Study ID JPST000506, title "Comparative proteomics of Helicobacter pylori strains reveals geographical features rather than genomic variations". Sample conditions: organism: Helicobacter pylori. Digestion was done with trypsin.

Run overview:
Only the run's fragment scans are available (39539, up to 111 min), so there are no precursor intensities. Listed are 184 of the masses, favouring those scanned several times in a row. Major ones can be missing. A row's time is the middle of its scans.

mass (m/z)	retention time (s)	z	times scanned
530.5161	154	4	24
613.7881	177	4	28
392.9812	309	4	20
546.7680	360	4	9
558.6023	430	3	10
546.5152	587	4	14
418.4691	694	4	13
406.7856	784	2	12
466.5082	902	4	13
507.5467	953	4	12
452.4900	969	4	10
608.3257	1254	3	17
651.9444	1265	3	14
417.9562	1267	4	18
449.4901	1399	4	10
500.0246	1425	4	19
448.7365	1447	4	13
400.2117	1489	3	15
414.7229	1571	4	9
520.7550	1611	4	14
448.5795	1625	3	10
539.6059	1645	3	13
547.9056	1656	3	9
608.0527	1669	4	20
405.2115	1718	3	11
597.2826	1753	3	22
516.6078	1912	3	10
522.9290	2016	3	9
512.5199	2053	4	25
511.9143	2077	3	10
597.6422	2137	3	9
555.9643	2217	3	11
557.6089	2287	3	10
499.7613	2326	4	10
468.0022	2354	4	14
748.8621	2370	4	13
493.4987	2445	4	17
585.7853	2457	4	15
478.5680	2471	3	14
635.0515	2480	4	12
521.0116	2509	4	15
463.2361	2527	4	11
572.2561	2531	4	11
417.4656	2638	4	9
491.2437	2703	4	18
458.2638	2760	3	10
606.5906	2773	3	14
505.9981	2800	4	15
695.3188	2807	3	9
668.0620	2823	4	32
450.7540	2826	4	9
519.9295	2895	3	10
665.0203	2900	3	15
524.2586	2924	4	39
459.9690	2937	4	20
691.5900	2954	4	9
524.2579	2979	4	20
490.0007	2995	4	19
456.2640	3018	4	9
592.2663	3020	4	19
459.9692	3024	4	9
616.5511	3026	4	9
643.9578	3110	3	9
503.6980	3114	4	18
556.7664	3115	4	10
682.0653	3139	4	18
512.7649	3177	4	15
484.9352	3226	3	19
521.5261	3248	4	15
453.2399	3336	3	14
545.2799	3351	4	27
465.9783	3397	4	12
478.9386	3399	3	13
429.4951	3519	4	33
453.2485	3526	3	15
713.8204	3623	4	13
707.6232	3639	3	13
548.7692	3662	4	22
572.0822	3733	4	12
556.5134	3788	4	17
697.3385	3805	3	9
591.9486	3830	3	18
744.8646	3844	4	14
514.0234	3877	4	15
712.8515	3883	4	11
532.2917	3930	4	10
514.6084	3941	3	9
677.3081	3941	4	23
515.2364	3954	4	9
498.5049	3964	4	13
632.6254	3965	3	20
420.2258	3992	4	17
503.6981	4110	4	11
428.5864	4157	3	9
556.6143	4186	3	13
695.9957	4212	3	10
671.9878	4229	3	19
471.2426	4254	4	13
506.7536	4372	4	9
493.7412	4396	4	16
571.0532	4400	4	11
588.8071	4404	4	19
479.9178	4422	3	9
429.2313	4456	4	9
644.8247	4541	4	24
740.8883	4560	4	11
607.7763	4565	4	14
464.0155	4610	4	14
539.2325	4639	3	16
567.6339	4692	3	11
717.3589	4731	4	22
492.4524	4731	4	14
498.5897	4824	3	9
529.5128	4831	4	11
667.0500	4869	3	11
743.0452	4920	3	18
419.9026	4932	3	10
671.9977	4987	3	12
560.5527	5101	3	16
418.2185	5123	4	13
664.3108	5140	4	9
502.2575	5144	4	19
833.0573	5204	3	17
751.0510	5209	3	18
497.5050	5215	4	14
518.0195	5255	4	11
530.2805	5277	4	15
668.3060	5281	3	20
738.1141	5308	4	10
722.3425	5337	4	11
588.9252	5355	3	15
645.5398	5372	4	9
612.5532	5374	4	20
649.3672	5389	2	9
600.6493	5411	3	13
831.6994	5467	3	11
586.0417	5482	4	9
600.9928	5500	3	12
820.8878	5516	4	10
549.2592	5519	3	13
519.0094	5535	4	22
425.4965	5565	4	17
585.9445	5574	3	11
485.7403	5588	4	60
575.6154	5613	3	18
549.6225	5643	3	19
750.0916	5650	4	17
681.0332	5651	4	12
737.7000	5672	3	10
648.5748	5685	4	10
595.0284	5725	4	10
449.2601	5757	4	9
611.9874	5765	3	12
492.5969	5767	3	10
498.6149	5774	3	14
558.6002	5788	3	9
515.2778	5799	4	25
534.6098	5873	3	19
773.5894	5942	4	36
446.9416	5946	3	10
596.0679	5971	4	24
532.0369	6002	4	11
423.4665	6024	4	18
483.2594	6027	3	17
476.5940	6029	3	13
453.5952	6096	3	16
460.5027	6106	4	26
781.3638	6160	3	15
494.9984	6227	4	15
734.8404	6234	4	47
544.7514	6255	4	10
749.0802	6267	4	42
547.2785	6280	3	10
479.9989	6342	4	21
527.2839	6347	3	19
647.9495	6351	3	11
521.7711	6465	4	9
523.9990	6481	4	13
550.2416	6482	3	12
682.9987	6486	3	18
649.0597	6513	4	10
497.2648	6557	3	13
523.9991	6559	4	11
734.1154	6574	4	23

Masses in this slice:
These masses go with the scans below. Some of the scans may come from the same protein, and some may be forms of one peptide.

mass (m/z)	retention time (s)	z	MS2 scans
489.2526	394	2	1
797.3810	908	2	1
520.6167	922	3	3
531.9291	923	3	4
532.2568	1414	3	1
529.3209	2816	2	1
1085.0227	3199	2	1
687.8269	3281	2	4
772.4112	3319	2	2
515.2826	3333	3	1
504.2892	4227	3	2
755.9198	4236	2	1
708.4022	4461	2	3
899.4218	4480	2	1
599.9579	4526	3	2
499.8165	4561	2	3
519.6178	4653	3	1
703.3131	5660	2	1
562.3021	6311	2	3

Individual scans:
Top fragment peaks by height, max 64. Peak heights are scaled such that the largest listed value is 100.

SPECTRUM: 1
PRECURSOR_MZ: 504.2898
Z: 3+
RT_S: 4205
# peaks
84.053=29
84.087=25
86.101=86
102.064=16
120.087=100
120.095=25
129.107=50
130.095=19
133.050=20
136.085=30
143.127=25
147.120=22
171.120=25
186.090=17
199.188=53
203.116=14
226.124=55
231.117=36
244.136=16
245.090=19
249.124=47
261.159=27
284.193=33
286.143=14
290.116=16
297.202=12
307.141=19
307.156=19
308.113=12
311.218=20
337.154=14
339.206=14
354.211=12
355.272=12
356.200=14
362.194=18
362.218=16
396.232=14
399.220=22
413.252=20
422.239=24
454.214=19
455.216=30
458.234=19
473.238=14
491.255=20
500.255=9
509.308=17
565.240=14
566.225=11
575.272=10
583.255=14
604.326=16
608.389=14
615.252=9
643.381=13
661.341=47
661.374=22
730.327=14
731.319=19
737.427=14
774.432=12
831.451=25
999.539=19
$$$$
Candidate peptides: {"LIGVEPAGLGLETNK": "very high"}
From: Tryptophan synthase beta chain (trpB, P56142)
Labelled peaks: 199.188 a2, 244.136 y2-NH3, 261.159 y2, 284.193 b3, 286.143 internal-GVE, 339.206 internal-PAGL, 362.194 y3, 399.220 internal-IGVE, 473.238 y4-H2O, 491.255 y4, 500.255 y10²⁺, 509.308 internal-PAGLGL, 604.326 y5, 661.341 y6, 737.427 b8, 774.432 y7, 831.451 y8, 999.539 y10

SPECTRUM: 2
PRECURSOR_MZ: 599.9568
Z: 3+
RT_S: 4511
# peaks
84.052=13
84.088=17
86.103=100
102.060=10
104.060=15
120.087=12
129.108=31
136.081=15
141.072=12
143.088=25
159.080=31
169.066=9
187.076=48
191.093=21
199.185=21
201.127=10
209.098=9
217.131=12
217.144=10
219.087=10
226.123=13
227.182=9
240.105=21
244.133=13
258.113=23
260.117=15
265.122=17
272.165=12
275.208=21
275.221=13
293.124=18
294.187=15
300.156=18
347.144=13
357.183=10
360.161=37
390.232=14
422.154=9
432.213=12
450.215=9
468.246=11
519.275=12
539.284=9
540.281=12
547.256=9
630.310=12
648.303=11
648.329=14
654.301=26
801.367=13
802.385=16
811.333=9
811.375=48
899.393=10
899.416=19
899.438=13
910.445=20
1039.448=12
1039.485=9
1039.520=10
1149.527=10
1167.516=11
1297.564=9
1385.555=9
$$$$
Candidate peptides: {"DALISMQEVYEEDKK": "very high"}
From: DUF3972 domain-containing protein (C2842_02095, A0AAC8SAL3)
Labelled peaks: 159.080 a2, 169.066 b2-H2O, 187.076 b2, 272.165 a3, 275.208 y2, 300.156 b3, 390.232 y3, 422.154 internal-YEE, 519.275 y4, 630.310 y5-H2O, 648.329 y5, 811.375 y6, 899.438 parent²⁺, 910.445 y7, 1039.485 y8, 1149.527 y9-H2O, 1167.516 y9
Probable second peptide in the scan: EGIPFDASSFK, 2+, precursor 599.29. Ions: 468.246 y4, 539.284 y5, 654.301 y6, 801.367 y7

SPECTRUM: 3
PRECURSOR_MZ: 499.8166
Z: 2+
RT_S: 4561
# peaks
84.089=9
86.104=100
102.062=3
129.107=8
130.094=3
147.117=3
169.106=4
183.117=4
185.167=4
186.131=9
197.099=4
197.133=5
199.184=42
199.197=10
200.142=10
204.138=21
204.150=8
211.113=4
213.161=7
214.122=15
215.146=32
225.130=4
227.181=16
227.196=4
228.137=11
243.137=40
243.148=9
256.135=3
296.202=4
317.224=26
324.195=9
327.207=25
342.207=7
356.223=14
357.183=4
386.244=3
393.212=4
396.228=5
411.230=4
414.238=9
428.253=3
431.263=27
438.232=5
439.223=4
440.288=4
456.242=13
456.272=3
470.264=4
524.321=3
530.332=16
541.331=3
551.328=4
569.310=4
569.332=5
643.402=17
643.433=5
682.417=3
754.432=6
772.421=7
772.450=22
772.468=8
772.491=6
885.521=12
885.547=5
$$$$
Candidate peptides: {"ILELVNLGK": "low", "ILELVNIGK": "low"}
From: DUF3972 domain-containing protein (C2842_02095, A0AAC8SAL3)
Labelled peaks (first sequence): 147.117 y1, 199.184 a2, 204.138 y2, 227.181 b2, 317.224 y3, 324.195 internal-ELV-H2O, 327.207 internal-LVN, 342.207 internal-ELV, 356.223 b3, 414.238 y4-NH3, 431.263 y4, 440.288 internal-LVNL, 456.242 internal-ELVN, 530.332 y5, 643.402 y6, 682.417 b6, 754.432 y7-H2O, 772.450 y7, 885.547 y8

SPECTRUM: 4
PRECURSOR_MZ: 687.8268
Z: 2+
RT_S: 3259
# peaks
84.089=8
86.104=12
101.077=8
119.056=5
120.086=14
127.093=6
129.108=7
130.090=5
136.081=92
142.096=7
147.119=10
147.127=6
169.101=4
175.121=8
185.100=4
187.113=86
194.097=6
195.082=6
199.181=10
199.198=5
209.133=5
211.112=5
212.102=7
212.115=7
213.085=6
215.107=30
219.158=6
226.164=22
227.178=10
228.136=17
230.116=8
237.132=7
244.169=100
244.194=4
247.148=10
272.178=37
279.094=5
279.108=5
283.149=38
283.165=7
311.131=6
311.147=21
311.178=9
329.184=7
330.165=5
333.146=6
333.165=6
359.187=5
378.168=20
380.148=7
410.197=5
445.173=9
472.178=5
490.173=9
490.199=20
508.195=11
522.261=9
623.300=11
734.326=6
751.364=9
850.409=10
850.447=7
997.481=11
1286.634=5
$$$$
Candidate peptides: {"DVYFVQTYDPK": "very high"}
From: DUF1523 family protein (F7218_03350, A0A7K1NZP6)
Labelled peaks: 130.090 y1-NH3, 187.113 a2, 215.107 b2, 244.169 y2, 311.178 internal-VQT-H2O, 329.184 internal-VQT, 359.187 y3, 378.168 b3, 380.148 internal-TYD, 522.261 y4, 623.300 y5, 734.326 b6-H2O, 751.364 y6, 850.447 y7, 997.481 y8

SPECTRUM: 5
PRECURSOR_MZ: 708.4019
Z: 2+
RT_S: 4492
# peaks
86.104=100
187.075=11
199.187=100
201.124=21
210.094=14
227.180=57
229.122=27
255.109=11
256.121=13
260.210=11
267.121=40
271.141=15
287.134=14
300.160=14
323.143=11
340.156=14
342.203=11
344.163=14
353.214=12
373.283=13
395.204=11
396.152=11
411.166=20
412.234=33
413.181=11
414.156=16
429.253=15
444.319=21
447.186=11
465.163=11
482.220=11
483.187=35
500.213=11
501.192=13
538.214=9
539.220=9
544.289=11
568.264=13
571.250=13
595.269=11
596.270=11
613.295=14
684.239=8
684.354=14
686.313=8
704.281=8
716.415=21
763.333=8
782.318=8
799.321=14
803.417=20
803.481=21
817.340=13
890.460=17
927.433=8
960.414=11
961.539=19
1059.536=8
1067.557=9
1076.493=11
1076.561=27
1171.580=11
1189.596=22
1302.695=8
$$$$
Candidate peptides: {"LLIDASSGTNALIK": "very high"}
From: DUF3972 domain-containing protein (C2842_02095, A0AAC8SAL3)
Labelled peaks: 199.187 a2, 227.180 b2, 287.134 internal-TNA, 300.160 internal-IDA, 342.203 internal-LID, 344.163 internal-GTNA, 373.283 y3, 444.319 y4, 716.415 y7, 803.481 y8, 890.460 y9, 961.539 y10, 1059.536 y11-NH3, 1076.561 y11, 1189.596 y12, 1302.695 y13

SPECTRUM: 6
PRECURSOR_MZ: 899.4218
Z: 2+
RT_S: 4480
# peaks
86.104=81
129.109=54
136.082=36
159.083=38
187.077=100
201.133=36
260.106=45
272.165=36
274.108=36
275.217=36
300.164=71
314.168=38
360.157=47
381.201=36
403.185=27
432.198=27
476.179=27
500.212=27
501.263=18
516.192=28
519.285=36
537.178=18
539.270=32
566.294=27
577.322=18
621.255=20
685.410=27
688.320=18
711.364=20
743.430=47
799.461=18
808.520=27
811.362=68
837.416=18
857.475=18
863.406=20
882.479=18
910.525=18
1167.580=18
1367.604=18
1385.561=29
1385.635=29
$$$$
The same neutral mass as scan 2, in a different charge state. Shared peaks include that scan's b2, b3, y4 and y6.
Candidate peptides: {"DALISMQEVYEEDKK": "very high"}
From: DUF3972 domain-containing protein (C2842_02095, A0AAC8SAL3)
Labelled peaks: 136.082 imm. Y, 159.083 a2, 187.077 b2, 272.165 a3, 275.217 y2, 300.164 b3, 501.263 y4-H2O, 519.285 y4, 811.362 y6, 1167.580 y9, 1367.604 y11-H2O, 1385.635 y11

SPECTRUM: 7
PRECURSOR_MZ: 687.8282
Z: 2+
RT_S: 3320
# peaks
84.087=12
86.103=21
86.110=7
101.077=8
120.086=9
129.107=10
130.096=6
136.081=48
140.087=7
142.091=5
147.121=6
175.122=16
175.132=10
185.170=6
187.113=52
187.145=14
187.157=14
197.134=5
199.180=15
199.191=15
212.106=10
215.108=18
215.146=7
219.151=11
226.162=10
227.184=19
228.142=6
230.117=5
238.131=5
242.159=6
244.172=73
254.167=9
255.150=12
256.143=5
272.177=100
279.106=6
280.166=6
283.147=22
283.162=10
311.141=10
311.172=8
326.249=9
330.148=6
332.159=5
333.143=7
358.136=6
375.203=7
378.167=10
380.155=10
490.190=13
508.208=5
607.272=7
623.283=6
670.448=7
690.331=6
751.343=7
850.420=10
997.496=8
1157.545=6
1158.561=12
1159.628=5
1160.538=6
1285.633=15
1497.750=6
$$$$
The same precursor as scan 4. Recurring here: that scan's b2, b3, y2 and y8.
Candidate peptides: {"DVYFVQTYDPK": "very high"}
From: DUF1523 family protein (F7218_03350, A0A7K1NZP6)
Labelled peaks: 187.113 a2, 215.108 b2, 244.172 y2, 375.203 internal-FVQ, 378.167 b3, 508.208 internal-QTYD, 623.283 y5, 751.343 y6, 850.420 y7, 997.496 y8, 1160.538 y9

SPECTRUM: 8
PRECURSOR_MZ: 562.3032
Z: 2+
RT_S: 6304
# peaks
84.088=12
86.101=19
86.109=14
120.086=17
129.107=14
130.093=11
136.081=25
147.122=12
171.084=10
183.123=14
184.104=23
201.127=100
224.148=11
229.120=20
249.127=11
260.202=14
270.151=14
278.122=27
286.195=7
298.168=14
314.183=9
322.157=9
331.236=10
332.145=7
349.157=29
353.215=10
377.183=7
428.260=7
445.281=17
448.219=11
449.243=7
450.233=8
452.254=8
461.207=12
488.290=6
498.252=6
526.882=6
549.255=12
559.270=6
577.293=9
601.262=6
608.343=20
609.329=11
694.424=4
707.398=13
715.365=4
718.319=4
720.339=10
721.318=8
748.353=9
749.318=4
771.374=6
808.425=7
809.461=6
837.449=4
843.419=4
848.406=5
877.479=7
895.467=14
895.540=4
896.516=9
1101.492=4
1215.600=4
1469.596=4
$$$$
Candidate peptides: {"DLSTVYNALK": "very high"}
From: Tryptophan synthase beta chain (trpB, P56142)
Labelled peaks: 201.127 a2, 229.120 b2, 260.202 y2, 331.236 y3, 349.157 internal-YNA, 377.183 internal-VYN, 428.260 y4-NH3, 445.281 y4, 448.219 internal-VYNA, 498.252 b5-H2O, 608.343 y5, 707.398 y6, 808.425 y7, 877.479 y8-H2O, 895.467 y8

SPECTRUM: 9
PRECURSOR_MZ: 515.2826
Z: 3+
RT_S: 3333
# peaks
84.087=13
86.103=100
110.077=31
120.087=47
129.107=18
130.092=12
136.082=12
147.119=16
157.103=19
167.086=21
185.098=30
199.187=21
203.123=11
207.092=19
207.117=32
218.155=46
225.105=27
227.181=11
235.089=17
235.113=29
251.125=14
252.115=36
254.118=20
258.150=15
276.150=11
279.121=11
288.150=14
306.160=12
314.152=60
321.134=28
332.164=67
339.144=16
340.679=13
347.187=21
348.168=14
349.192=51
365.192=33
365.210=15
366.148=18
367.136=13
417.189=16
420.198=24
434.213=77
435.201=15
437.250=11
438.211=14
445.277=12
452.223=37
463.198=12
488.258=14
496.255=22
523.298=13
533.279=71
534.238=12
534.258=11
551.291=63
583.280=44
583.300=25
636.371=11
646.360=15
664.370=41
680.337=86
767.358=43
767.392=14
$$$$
Candidate peptides: {"INHSVLLSPSFMAK": "very high"}
From: Ribbon-helix-helix protein, CopG family (C2842_03190, A0A1V3A560)
Labelled peaks: 218.155 y2, 276.150 b5²⁺, 321.134 internal-NHS-H2O, 332.164 y3-NH3, 339.144 internal-NHS, 340.679 y6²⁺, 347.187 b3-H2O, 348.168 b3-NH3, 349.192 y3, 365.192 b3, 366.148 internal-SFM, 434.213 b4-H2O, 435.201 b4-NH3, 437.250 internal-HSVL, 438.211 internal-NHSV, 452.223 b4, 463.198 internal-PSFM, 488.258 y9-H2O²⁺, 496.255 y4, 523.298 a5, 533.279 b5-H2O, 534.238 internal-PSFMA, 534.258 b5-NH3, 551.291 b5, 583.300 y5, 636.371 a6, 646.360 b6-H2O, 664.370 b6, 680.337 y6, 767.392 y7

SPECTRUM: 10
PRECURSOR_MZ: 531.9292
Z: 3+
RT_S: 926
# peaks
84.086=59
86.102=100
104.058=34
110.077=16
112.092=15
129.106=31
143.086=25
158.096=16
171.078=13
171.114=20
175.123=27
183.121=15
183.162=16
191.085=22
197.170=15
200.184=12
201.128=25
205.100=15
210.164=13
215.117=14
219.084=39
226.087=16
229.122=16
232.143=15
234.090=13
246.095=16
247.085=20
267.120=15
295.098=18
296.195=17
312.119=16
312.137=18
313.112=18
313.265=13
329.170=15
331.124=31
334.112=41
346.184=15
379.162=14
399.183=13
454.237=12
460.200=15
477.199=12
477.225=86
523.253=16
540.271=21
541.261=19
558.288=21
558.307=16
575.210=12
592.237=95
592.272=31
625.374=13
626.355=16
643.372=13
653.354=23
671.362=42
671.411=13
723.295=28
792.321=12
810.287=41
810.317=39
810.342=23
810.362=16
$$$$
Candidate peptides: {"KVENSLISMDMNGR": "very high"}
From: DUF3972 domain-containing protein (C2842_02095, A0AAC8SAL3)
Labelled peaks: 158.096 y1-NH3, 175.123 y1, 210.164 b2-H2O, 215.117 y2-NH3, 232.143 y2, 313.112 internal-ENS-H2O, 331.124 internal-ENS, 334.112 internal-SMD, 346.184 y3, 454.237 b4-NH3, 460.200 y4-NH3, 477.225 y4, 540.271 b5-H2O, 541.261 b5-NH3, 558.288 b5, 575.210 y5-NH3, 592.237 y5, 643.372 a6, 653.354 b6-H2O, 671.362 b6, 723.295 y6, 792.321 y7-H2O, 810.317 y7

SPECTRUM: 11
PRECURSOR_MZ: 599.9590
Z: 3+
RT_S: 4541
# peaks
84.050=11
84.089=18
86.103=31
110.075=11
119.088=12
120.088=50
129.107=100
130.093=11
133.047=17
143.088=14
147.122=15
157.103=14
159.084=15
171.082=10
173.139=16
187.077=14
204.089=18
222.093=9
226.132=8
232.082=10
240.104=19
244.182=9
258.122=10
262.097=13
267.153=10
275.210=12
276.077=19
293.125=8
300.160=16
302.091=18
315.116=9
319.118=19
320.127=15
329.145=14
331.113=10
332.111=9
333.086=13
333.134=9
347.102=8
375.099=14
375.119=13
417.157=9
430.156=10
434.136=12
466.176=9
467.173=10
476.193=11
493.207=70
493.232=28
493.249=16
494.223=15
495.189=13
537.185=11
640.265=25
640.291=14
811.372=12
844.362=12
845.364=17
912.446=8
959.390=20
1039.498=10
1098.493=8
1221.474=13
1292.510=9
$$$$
Same precursor as scan 2. Recurring here: scan 2's b2, b3, y2, y6 and y8.
Candidate peptides: {"DALISMQEVYEEDKK": "high"}
From: DUF3972 domain-containing protein (C2842_02095, A0AAC8SAL3)
Labelled peaks: 159.084 a2, 187.077 b2, 275.210 y2, 300.160 b3, 811.372 y6, 1039.498 y8

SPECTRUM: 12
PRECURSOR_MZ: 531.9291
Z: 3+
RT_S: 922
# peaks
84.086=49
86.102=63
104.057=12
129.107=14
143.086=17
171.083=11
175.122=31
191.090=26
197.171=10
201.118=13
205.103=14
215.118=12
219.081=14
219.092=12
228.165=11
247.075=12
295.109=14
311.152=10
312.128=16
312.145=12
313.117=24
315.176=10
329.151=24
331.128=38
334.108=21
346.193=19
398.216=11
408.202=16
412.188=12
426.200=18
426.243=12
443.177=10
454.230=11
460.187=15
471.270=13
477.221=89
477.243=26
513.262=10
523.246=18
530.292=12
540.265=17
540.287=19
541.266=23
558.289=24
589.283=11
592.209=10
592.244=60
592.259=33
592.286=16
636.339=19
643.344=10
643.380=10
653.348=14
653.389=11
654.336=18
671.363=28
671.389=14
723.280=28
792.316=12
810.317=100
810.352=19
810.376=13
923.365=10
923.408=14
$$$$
The same precursor as scan 10 and at about the same time. The peaks in common include that scan's b5, b6, y1, y3, y4, y5, y6 and y7.
Candidate peptides: {"KVENSLISMDMNGR": "very high"}
From: DUF3972 domain-containing protein (C2842_02095, A0AAC8SAL3)
Labelled peaks: 175.122 y1, 201.118 internal-SL, 215.118 y2-NH3, 219.081 internal-SM, 228.165 b2, 247.075 internal-MD, 313.117 internal-ENS-H2O, 329.151 y3-NH3, 331.128 internal-ENS, 334.108 internal-SMD, 346.193 y3, 454.230 b4-NH3, 460.187 y4-NH3, 471.270 b4, 477.221 y4, 530.292 a5, 540.287 b5-H2O, 541.266 b5-NH3, 558.289 b5, 592.244 y5, 643.380 a6, 653.348 b6-H2O, 654.336 b6-NH3, 671.363 b6, 723.280 y6, 792.316 y7-H2O, 810.317 y7, 923.408 y8

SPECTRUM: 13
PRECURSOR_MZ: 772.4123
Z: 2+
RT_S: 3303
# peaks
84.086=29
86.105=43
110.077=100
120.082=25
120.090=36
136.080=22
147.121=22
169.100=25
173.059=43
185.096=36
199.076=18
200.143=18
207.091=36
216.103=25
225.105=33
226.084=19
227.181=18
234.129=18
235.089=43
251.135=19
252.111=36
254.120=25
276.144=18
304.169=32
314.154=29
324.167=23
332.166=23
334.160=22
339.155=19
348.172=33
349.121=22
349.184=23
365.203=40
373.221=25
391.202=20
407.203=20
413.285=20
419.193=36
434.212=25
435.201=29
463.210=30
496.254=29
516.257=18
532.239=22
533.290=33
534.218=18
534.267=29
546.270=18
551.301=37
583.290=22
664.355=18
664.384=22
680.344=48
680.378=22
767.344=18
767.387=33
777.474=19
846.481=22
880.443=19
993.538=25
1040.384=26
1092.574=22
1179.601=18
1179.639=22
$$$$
The same neutral mass as scan 9, in a different charge state. Shared peaks include that scan's b5, b6, y3, y4, y5, y6 and y7.
Candidate peptides: {"INHSVLLSPSFMAK": "very high"}
From: Ribbon-helix-helix protein, CopG family (C2842_03190, A0A1V3A560)
Labelled peaks: 120.082 imm. F, 200.143 a2, 324.167 internal-HSV, 332.166 y3-NH3, 348.172 b3-NH3, 349.184 y3, 365.203 b3, 419.193 internal-SPSF, 434.212 b4-H2O, 435.201 b4-NH3, 496.254 y4, 533.290 b5-H2O, 534.267 b5-NH3, 551.301 b5, 583.290 y5, 664.384 b6, 680.344 y6, 767.387 y7, 777.474 b7, 846.481 b8-H2O, 880.443 y8, 993.538 y9, 1092.574 y10, 1179.639 y11

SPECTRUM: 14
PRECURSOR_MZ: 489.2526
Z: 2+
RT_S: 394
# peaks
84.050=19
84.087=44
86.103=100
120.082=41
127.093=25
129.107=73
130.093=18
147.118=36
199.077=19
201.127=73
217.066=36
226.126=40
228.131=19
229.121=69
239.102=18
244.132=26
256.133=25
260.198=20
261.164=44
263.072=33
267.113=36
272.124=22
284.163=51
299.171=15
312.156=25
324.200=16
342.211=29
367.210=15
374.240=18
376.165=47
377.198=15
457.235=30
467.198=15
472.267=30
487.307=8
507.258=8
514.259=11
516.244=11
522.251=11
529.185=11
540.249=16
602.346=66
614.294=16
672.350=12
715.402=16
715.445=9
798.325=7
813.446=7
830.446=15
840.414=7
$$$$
Candidate peptides: {"M[Oxidation]DILDLNK": "very high"}
From: DUF3972 domain-containing protein (C2842_02095, A0AAC8SAL3)
Labelled peaks: 129.107 y1-H2O, 147.118 y1, 199.077 b2-CH4SO, 244.132 y2-NH3, 261.164 y2, 263.072 b2, 312.156 b3-CH4SO, 342.211 internal-DIL, 374.240 y3, 376.165 b3, 457.235 internal-DILD, 602.346 y5, 715.445 y6, 813.446 y7-NH3, 830.446 y7

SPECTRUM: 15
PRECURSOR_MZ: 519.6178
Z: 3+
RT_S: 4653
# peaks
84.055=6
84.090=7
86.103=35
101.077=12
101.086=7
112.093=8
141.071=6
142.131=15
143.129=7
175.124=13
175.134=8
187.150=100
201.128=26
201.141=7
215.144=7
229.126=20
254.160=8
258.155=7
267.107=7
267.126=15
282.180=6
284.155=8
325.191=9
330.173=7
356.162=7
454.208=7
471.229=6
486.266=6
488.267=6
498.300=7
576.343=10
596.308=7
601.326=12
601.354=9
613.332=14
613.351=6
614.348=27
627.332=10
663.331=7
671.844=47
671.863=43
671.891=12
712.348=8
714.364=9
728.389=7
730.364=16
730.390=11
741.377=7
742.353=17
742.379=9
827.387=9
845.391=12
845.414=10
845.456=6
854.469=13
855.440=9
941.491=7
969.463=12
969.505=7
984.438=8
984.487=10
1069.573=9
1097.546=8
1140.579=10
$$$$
Candidate peptides: {"TIDLLRDELNQAR": "moderate", "TIDILRDELNQAR": "very low"}
From: DUF3972 domain-containing protein (C2842_02095, A0AAC8SAL3)
Labelled peaks (first sequence): 175.124 y1, 187.150 a2, 215.144 b2, 229.126 y2-NH3, 330.173 b3, 471.229 y4-NH3, 488.267 y4, 498.300 internal-DLLR, 601.354 y5, 614.348 y10²⁺, 663.331 y11-NH3²⁺, 671.863 y11²⁺, 712.348 y6-H2O, 728.389 y12²⁺, 730.390 y6, 827.387 y7-H2O, 845.414 y7, 984.487 y8-NH3, 1069.573 b9, 1097.546 y9-NH3

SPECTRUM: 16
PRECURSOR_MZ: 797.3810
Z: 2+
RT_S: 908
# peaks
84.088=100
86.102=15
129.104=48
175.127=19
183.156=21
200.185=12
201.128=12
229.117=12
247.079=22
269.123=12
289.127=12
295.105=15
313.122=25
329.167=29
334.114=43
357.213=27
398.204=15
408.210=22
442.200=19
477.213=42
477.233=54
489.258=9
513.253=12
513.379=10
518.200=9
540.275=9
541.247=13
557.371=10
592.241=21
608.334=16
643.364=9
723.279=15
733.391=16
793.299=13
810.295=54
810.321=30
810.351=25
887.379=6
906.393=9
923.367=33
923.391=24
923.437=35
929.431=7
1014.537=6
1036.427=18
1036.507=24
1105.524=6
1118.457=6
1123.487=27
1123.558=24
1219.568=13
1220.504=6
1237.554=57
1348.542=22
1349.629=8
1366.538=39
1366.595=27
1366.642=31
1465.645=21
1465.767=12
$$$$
Same neutral mass as scan 12, in a different charge state and at about the same time. The peaks in common include scan 12's y4, y5, y6, y7 and y8.
Candidate peptides: {"KVENSLISMDMNGR": "very high"}
From: DUF3972 domain-containing protein (C2842_02095, A0AAC8SAL3)
Labelled peaks: 329.167 y3-NH3, 357.213 b3, 477.233 y4, 540.275 b5-H2O, 541.247 b5-NH3, 592.241 y5, 723.279 y6, 793.299 y7-NH3, 810.321 y7, 906.393 y8-NH3, 923.391 y8, 1036.507 y9, 1105.524 y10-H2O, 1123.558 y10, 1219.568 y11-H2O, 1220.504 y11-NH3, 1237.554 y11, 1348.542 y12-H2O, 1349.629 y12-NH3, 1366.595 y12, 1465.645 y13

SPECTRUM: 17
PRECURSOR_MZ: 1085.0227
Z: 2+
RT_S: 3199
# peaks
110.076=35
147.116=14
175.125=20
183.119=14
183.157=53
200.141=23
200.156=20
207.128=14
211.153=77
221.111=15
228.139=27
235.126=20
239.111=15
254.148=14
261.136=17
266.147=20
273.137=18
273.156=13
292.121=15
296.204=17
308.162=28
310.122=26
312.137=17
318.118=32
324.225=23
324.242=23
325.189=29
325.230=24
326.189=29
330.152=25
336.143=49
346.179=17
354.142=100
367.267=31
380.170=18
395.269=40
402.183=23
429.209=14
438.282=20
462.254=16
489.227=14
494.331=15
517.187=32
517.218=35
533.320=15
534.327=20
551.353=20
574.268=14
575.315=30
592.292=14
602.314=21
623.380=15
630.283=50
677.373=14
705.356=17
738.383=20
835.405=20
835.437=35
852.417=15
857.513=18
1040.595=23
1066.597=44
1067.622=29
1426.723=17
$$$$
Candidate peptides: {"DTHYLLGTAAGPHPYPTMVK": "high"}
From: Tryptophan synthase beta chain (trpB, P56142)
Labelled peaks: 147.116 y1, 312.137 internal-PTM-H2O, 330.152 internal-PTM, 336.143 b3-H2O, 354.142 b3, 402.183 internal-THY, 517.218 b4, 575.315 y5, 592.292 internal-PHPYP, 630.283 b5, 705.356 y14-NH3²⁺, 738.383 y6, 835.437 y7, 1426.723 y14

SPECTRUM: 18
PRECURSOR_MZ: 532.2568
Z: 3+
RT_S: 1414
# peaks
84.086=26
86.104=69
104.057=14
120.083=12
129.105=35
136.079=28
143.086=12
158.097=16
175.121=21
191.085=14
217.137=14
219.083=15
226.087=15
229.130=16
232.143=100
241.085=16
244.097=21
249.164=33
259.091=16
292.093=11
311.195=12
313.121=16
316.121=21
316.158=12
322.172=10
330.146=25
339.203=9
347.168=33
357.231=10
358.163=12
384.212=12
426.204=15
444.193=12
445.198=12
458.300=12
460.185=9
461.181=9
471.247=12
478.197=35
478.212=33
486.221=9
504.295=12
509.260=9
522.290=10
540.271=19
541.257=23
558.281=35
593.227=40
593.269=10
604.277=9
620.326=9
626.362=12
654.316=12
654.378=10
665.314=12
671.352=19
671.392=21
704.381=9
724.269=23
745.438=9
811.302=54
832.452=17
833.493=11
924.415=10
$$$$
Compared with scan 10, this peptide measures about 0.98 Da heavier. Recurring here: scan 10's b5, y1 and y2. Moved by the same mass: that scan's y3 to 347.168, y4 to 478.212, y5 to 593.227, y6 to 724.269, y7 to 811.302.
Candidate peptides: {"KVENSLISMDMN[Deamidated]GR": "very high"}
From: DUF3972 domain-containing protein (C2842_02095, A0AAC8SAL3)
Labelled peaks: 158.097 y1-NH3, 175.121 y1, 191.085 internal-SM-CO, 219.083 internal-SM, 226.087 internal-EN-H2O, 232.143 y2, 244.097 internal-EN, 330.146 y3-NH3, 339.203 b3-H2O, 347.168 y3, 384.212 b7-NH3²⁺, 461.181 y4-NH3, 471.247 b4, 478.212 y4, 540.271 b5-H2O, 541.257 b5-NH3, 558.281 b5, 593.227 y5, 671.392 b6, 724.269 y6, 811.302 y7, 924.415 y8

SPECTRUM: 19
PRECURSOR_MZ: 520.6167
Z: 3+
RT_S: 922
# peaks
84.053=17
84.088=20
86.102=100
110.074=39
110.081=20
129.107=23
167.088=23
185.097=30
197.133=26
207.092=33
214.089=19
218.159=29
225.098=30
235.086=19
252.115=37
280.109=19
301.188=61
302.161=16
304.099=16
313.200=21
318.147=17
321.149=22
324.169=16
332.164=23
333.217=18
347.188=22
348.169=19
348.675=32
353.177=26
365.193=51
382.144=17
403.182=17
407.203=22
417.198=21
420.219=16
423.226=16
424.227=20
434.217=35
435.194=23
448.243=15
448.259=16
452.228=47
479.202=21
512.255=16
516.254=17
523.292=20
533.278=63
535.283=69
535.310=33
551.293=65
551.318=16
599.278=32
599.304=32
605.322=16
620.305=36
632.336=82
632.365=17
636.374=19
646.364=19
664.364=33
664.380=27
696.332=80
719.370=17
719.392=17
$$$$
Against scan 9, the neutral mass is about 16.00 Da heavier. Recurring here: that scan's b3, b4, b5 and b6. Shifted by that mass, divided by the ion's charge: that scan's y4 to 512.255, y6 to 696.332, y6²⁺ to 348.675.
Candidate peptides: {"INHSVLLSPSFM[Oxidation]AK": "very high"}
From: Ribbon-helix-helix protein, CopG family (C2842_03190, A0A1V3A560)
Labelled peaks: 110.074 imm. H, 301.188 y3-CH4SO, 324.169 internal-HSV, 332.164 internal-PSF, 347.188 b3-H2O, 348.169 b3-NH3, 348.675 y6²⁺, 365.193 b3, 382.144 internal-SFM[Oxidation], 424.227 b8-NH3²⁺, 434.217 b4-H2O, 435.194 b4-NH3, 448.259 y4-CH4SO, 452.228 b4, 479.202 internal-PSFM[Oxidation], 512.255 y4, 523.292 a5, 533.278 b5-H2O, 535.283 y5-CH4SO, 551.293 b5, 599.278 y5, 632.336 y6-CH4SO, 636.374 a6, 646.364 b6-H2O, 664.380 b6, 696.332 y6, 719.370 y7-CH4SO

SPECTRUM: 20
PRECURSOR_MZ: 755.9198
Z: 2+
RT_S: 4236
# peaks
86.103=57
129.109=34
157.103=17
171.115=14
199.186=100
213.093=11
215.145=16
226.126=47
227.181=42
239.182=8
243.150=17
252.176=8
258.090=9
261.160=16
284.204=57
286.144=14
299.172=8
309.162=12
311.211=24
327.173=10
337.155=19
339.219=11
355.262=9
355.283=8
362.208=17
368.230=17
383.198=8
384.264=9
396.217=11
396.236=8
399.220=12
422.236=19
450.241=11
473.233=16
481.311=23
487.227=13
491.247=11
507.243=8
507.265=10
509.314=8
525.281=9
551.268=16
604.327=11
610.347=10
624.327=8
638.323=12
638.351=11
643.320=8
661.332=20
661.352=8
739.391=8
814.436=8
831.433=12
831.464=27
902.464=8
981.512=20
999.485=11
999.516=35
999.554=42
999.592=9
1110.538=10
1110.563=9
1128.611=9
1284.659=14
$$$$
The same neutral mass as scan 1, in a different charge state. The peaks in common include scan 1's y2, y4, y5, y6, y8 and y10.
Candidate peptides: {"LIGVEPAGLGLETNK": "very high"}
From: Tryptophan synthase beta chain (trpB, P56142)
Labelled peaks: 199.186 a2, 227.181 b2, 243.150 y2-H2O, 261.160 y2, 284.204 b3, 286.144 internal-GVE, 299.172 internal-AGLG, 362.208 y3, 383.198 internal-GVEP, 399.220 internal-IGVE, 473.233 y4-H2O, 491.247 y4, 509.314 internal-PAGLGL, 604.327 y5, 643.320 y6-H2O, 661.352 y6, 814.436 y8-NH3, 831.464 y8, 902.464 y9, 981.512 y10-H2O, 999.554 y10, 1110.563 y11-H2O, 1128.611 y11, 1284.659 y13

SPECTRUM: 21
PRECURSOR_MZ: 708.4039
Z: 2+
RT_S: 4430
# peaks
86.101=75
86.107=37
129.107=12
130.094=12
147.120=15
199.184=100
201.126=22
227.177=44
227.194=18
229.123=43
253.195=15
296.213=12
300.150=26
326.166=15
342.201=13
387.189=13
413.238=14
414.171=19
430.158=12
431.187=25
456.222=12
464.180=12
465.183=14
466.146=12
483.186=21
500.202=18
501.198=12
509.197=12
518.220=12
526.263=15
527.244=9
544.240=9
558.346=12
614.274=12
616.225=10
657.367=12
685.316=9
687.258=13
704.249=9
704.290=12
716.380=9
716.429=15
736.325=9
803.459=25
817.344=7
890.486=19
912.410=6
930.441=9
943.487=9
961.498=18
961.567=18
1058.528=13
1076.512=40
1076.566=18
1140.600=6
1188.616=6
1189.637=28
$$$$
The same precursor as scan 5. Recurring here: scan 5's b2, y7 and y11.
Candidate peptides: {"LLIDASSGTNALIK": "very high"}
From: DUF3972 domain-containing protein (C2842_02095, A0AAC8SAL3)
Labelled peaks: 199.184 a2, 227.177 b2, 300.150 internal-IDA, 342.201 internal-LID, 387.189 internal-IDAS, 413.238 internal-LIDA, 558.346 y5, 716.429 y7, 803.459 y8, 890.486 y9, 943.487 y10-H2O, 961.498 y10, 1058.528 y11-H2O, 1076.566 y11, 1189.637 y12

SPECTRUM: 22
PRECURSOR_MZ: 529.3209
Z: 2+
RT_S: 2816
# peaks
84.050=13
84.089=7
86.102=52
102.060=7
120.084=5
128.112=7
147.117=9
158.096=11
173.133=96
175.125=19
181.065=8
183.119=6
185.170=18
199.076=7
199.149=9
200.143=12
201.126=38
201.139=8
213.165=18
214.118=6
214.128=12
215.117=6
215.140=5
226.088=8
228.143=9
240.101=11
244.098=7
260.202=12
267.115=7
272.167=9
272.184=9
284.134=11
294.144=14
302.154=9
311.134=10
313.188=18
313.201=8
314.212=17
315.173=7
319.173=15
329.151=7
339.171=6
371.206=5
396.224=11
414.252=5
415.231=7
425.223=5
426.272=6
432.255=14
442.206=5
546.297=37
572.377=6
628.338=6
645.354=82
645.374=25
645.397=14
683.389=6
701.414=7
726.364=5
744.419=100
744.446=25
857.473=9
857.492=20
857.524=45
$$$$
Candidate peptides: {"SIIVVNLSGR": "very high"}
From: Tryptophan synthase beta chain (trpB, P56142)
Labelled peaks: 158.096 y1-NH3, 173.133 a2, 175.125 y1, 183.119 b2-H2O, 201.126 b2, 214.128 y2-H2O, 215.117 y2-NH3, 302.154 y3-NH3, 313.188 internal-VVN, 314.212 b3, 315.173 internal-NLS, 319.173 y3, 414.252 y4-H2O, 415.231 y4-NH3, 426.272 internal-IVVN, 432.255 y4, 546.297 y5, 628.338 y6-NH3, 645.374 y6, 744.446 y7, 857.524 y8

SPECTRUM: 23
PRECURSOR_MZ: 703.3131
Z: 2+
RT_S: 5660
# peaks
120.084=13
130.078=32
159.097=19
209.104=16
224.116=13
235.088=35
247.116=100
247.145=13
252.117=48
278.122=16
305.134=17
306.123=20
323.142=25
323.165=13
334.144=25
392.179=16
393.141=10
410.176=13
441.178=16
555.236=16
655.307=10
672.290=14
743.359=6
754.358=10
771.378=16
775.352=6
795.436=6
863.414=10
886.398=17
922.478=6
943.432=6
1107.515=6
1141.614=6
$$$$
Candidate peptides: {"NHASYVVDWSPM": "very high"}
From: S-ribosylhomocysteine lyase (luxS, O24931)
Labelled peaks: 209.104 internal-HA, 224.116 a2, 235.088 b2-NH3, 247.116 y2, 252.117 b2, 305.134 b3-H2O, 306.123 b3-NH3, 323.142 b3, 334.144 y3, 392.179 b4-H2O, 393.141 b4-NH3, 410.176 b4, 555.236 b5-H2O, 655.307 b6-NH3, 672.290 b6, 754.358 b7-NH3, 771.378 b7, 886.398 b8

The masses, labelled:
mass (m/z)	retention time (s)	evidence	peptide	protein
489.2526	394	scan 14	M[Oxidation]DILDLNK	DUF3972 domain-containing protein (A0AAC8SAL3)
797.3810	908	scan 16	KVENSLISMDMNGR	DUF3972 domain-containing protein (A0AAC8SAL3)
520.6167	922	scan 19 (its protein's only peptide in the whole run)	INHSVLLSPSFM[Oxidation]AK	Ribbon-helix-helix protein, CopG family (A0A1V3A560) (rests on one peptide)
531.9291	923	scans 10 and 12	KVENSLISMDMNGR	DUF3972 domain-containing protein (A0AAC8SAL3)
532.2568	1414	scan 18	KVENSLISMDMN[Deamidated]GR	DUF3972 domain-containing protein (A0AAC8SAL3)
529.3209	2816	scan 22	SIIVVNLSGR	trpB
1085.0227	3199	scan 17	DTHYLLGTAAGPHPYPTMVK	trpB
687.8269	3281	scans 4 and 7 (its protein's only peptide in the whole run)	DVYFVQTYDPK	DUF1523 family protein (A0A7K1NZP6) (rests on one peptide)
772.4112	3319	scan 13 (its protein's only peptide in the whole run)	INHSVLLSPSFMAK	Ribbon-helix-helix protein, CopG family (A0A1V3A560) (rests on one peptide)
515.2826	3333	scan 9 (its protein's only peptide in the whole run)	INHSVLLSPSFMAK	Ribbon-helix-helix protein, CopG family (A0A1V3A560) (rests on one peptide)
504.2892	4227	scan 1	LIGVEPAGLGLETNK	trpB
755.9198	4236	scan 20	LIGVEPAGLGLETNK	trpB
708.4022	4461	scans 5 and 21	LLIDASSGTNALIK	DUF3972 domain-containing protein (A0AAC8SAL3)
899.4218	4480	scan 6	DALISMQEVYEEDKK	DUF3972 domain-containing protein (A0AAC8SAL3)
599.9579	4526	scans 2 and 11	DALISMQEVYEEDKK	DUF3972 domain-containing protein (A0AAC8SAL3)
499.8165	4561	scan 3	ILELVNLGK (I or L uncertain)	DUF3972 domain-containing protein (A0AAC8SAL3)
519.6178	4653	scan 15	TIDLLRDELNQAR (I or L uncertain)	DUF3972 domain-containing protein (A0AAC8SAL3)
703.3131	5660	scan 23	NHASYVVDWSPM	luxS
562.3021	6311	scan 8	DLSTVYNALK	trpB

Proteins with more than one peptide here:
- Scans 1, 8, 17, 20 and 22: 4 peptides of Tryptophan synthase beta chain (trpB, P56142). These scans cover residues 181-200, 250-264, 367-376 and 380-389 of its 393 residues.
- Scans 2, 3, 5, 6, 10, 11, 12, 14, 15, 16, 18 and 21: 6 peptides of DUF3972 domain-containing protein (C2842_02095, A0AAC8SAL3). These scans cover residues 1-8, 57-65, 75-102 and 143-170 of its 196 residues.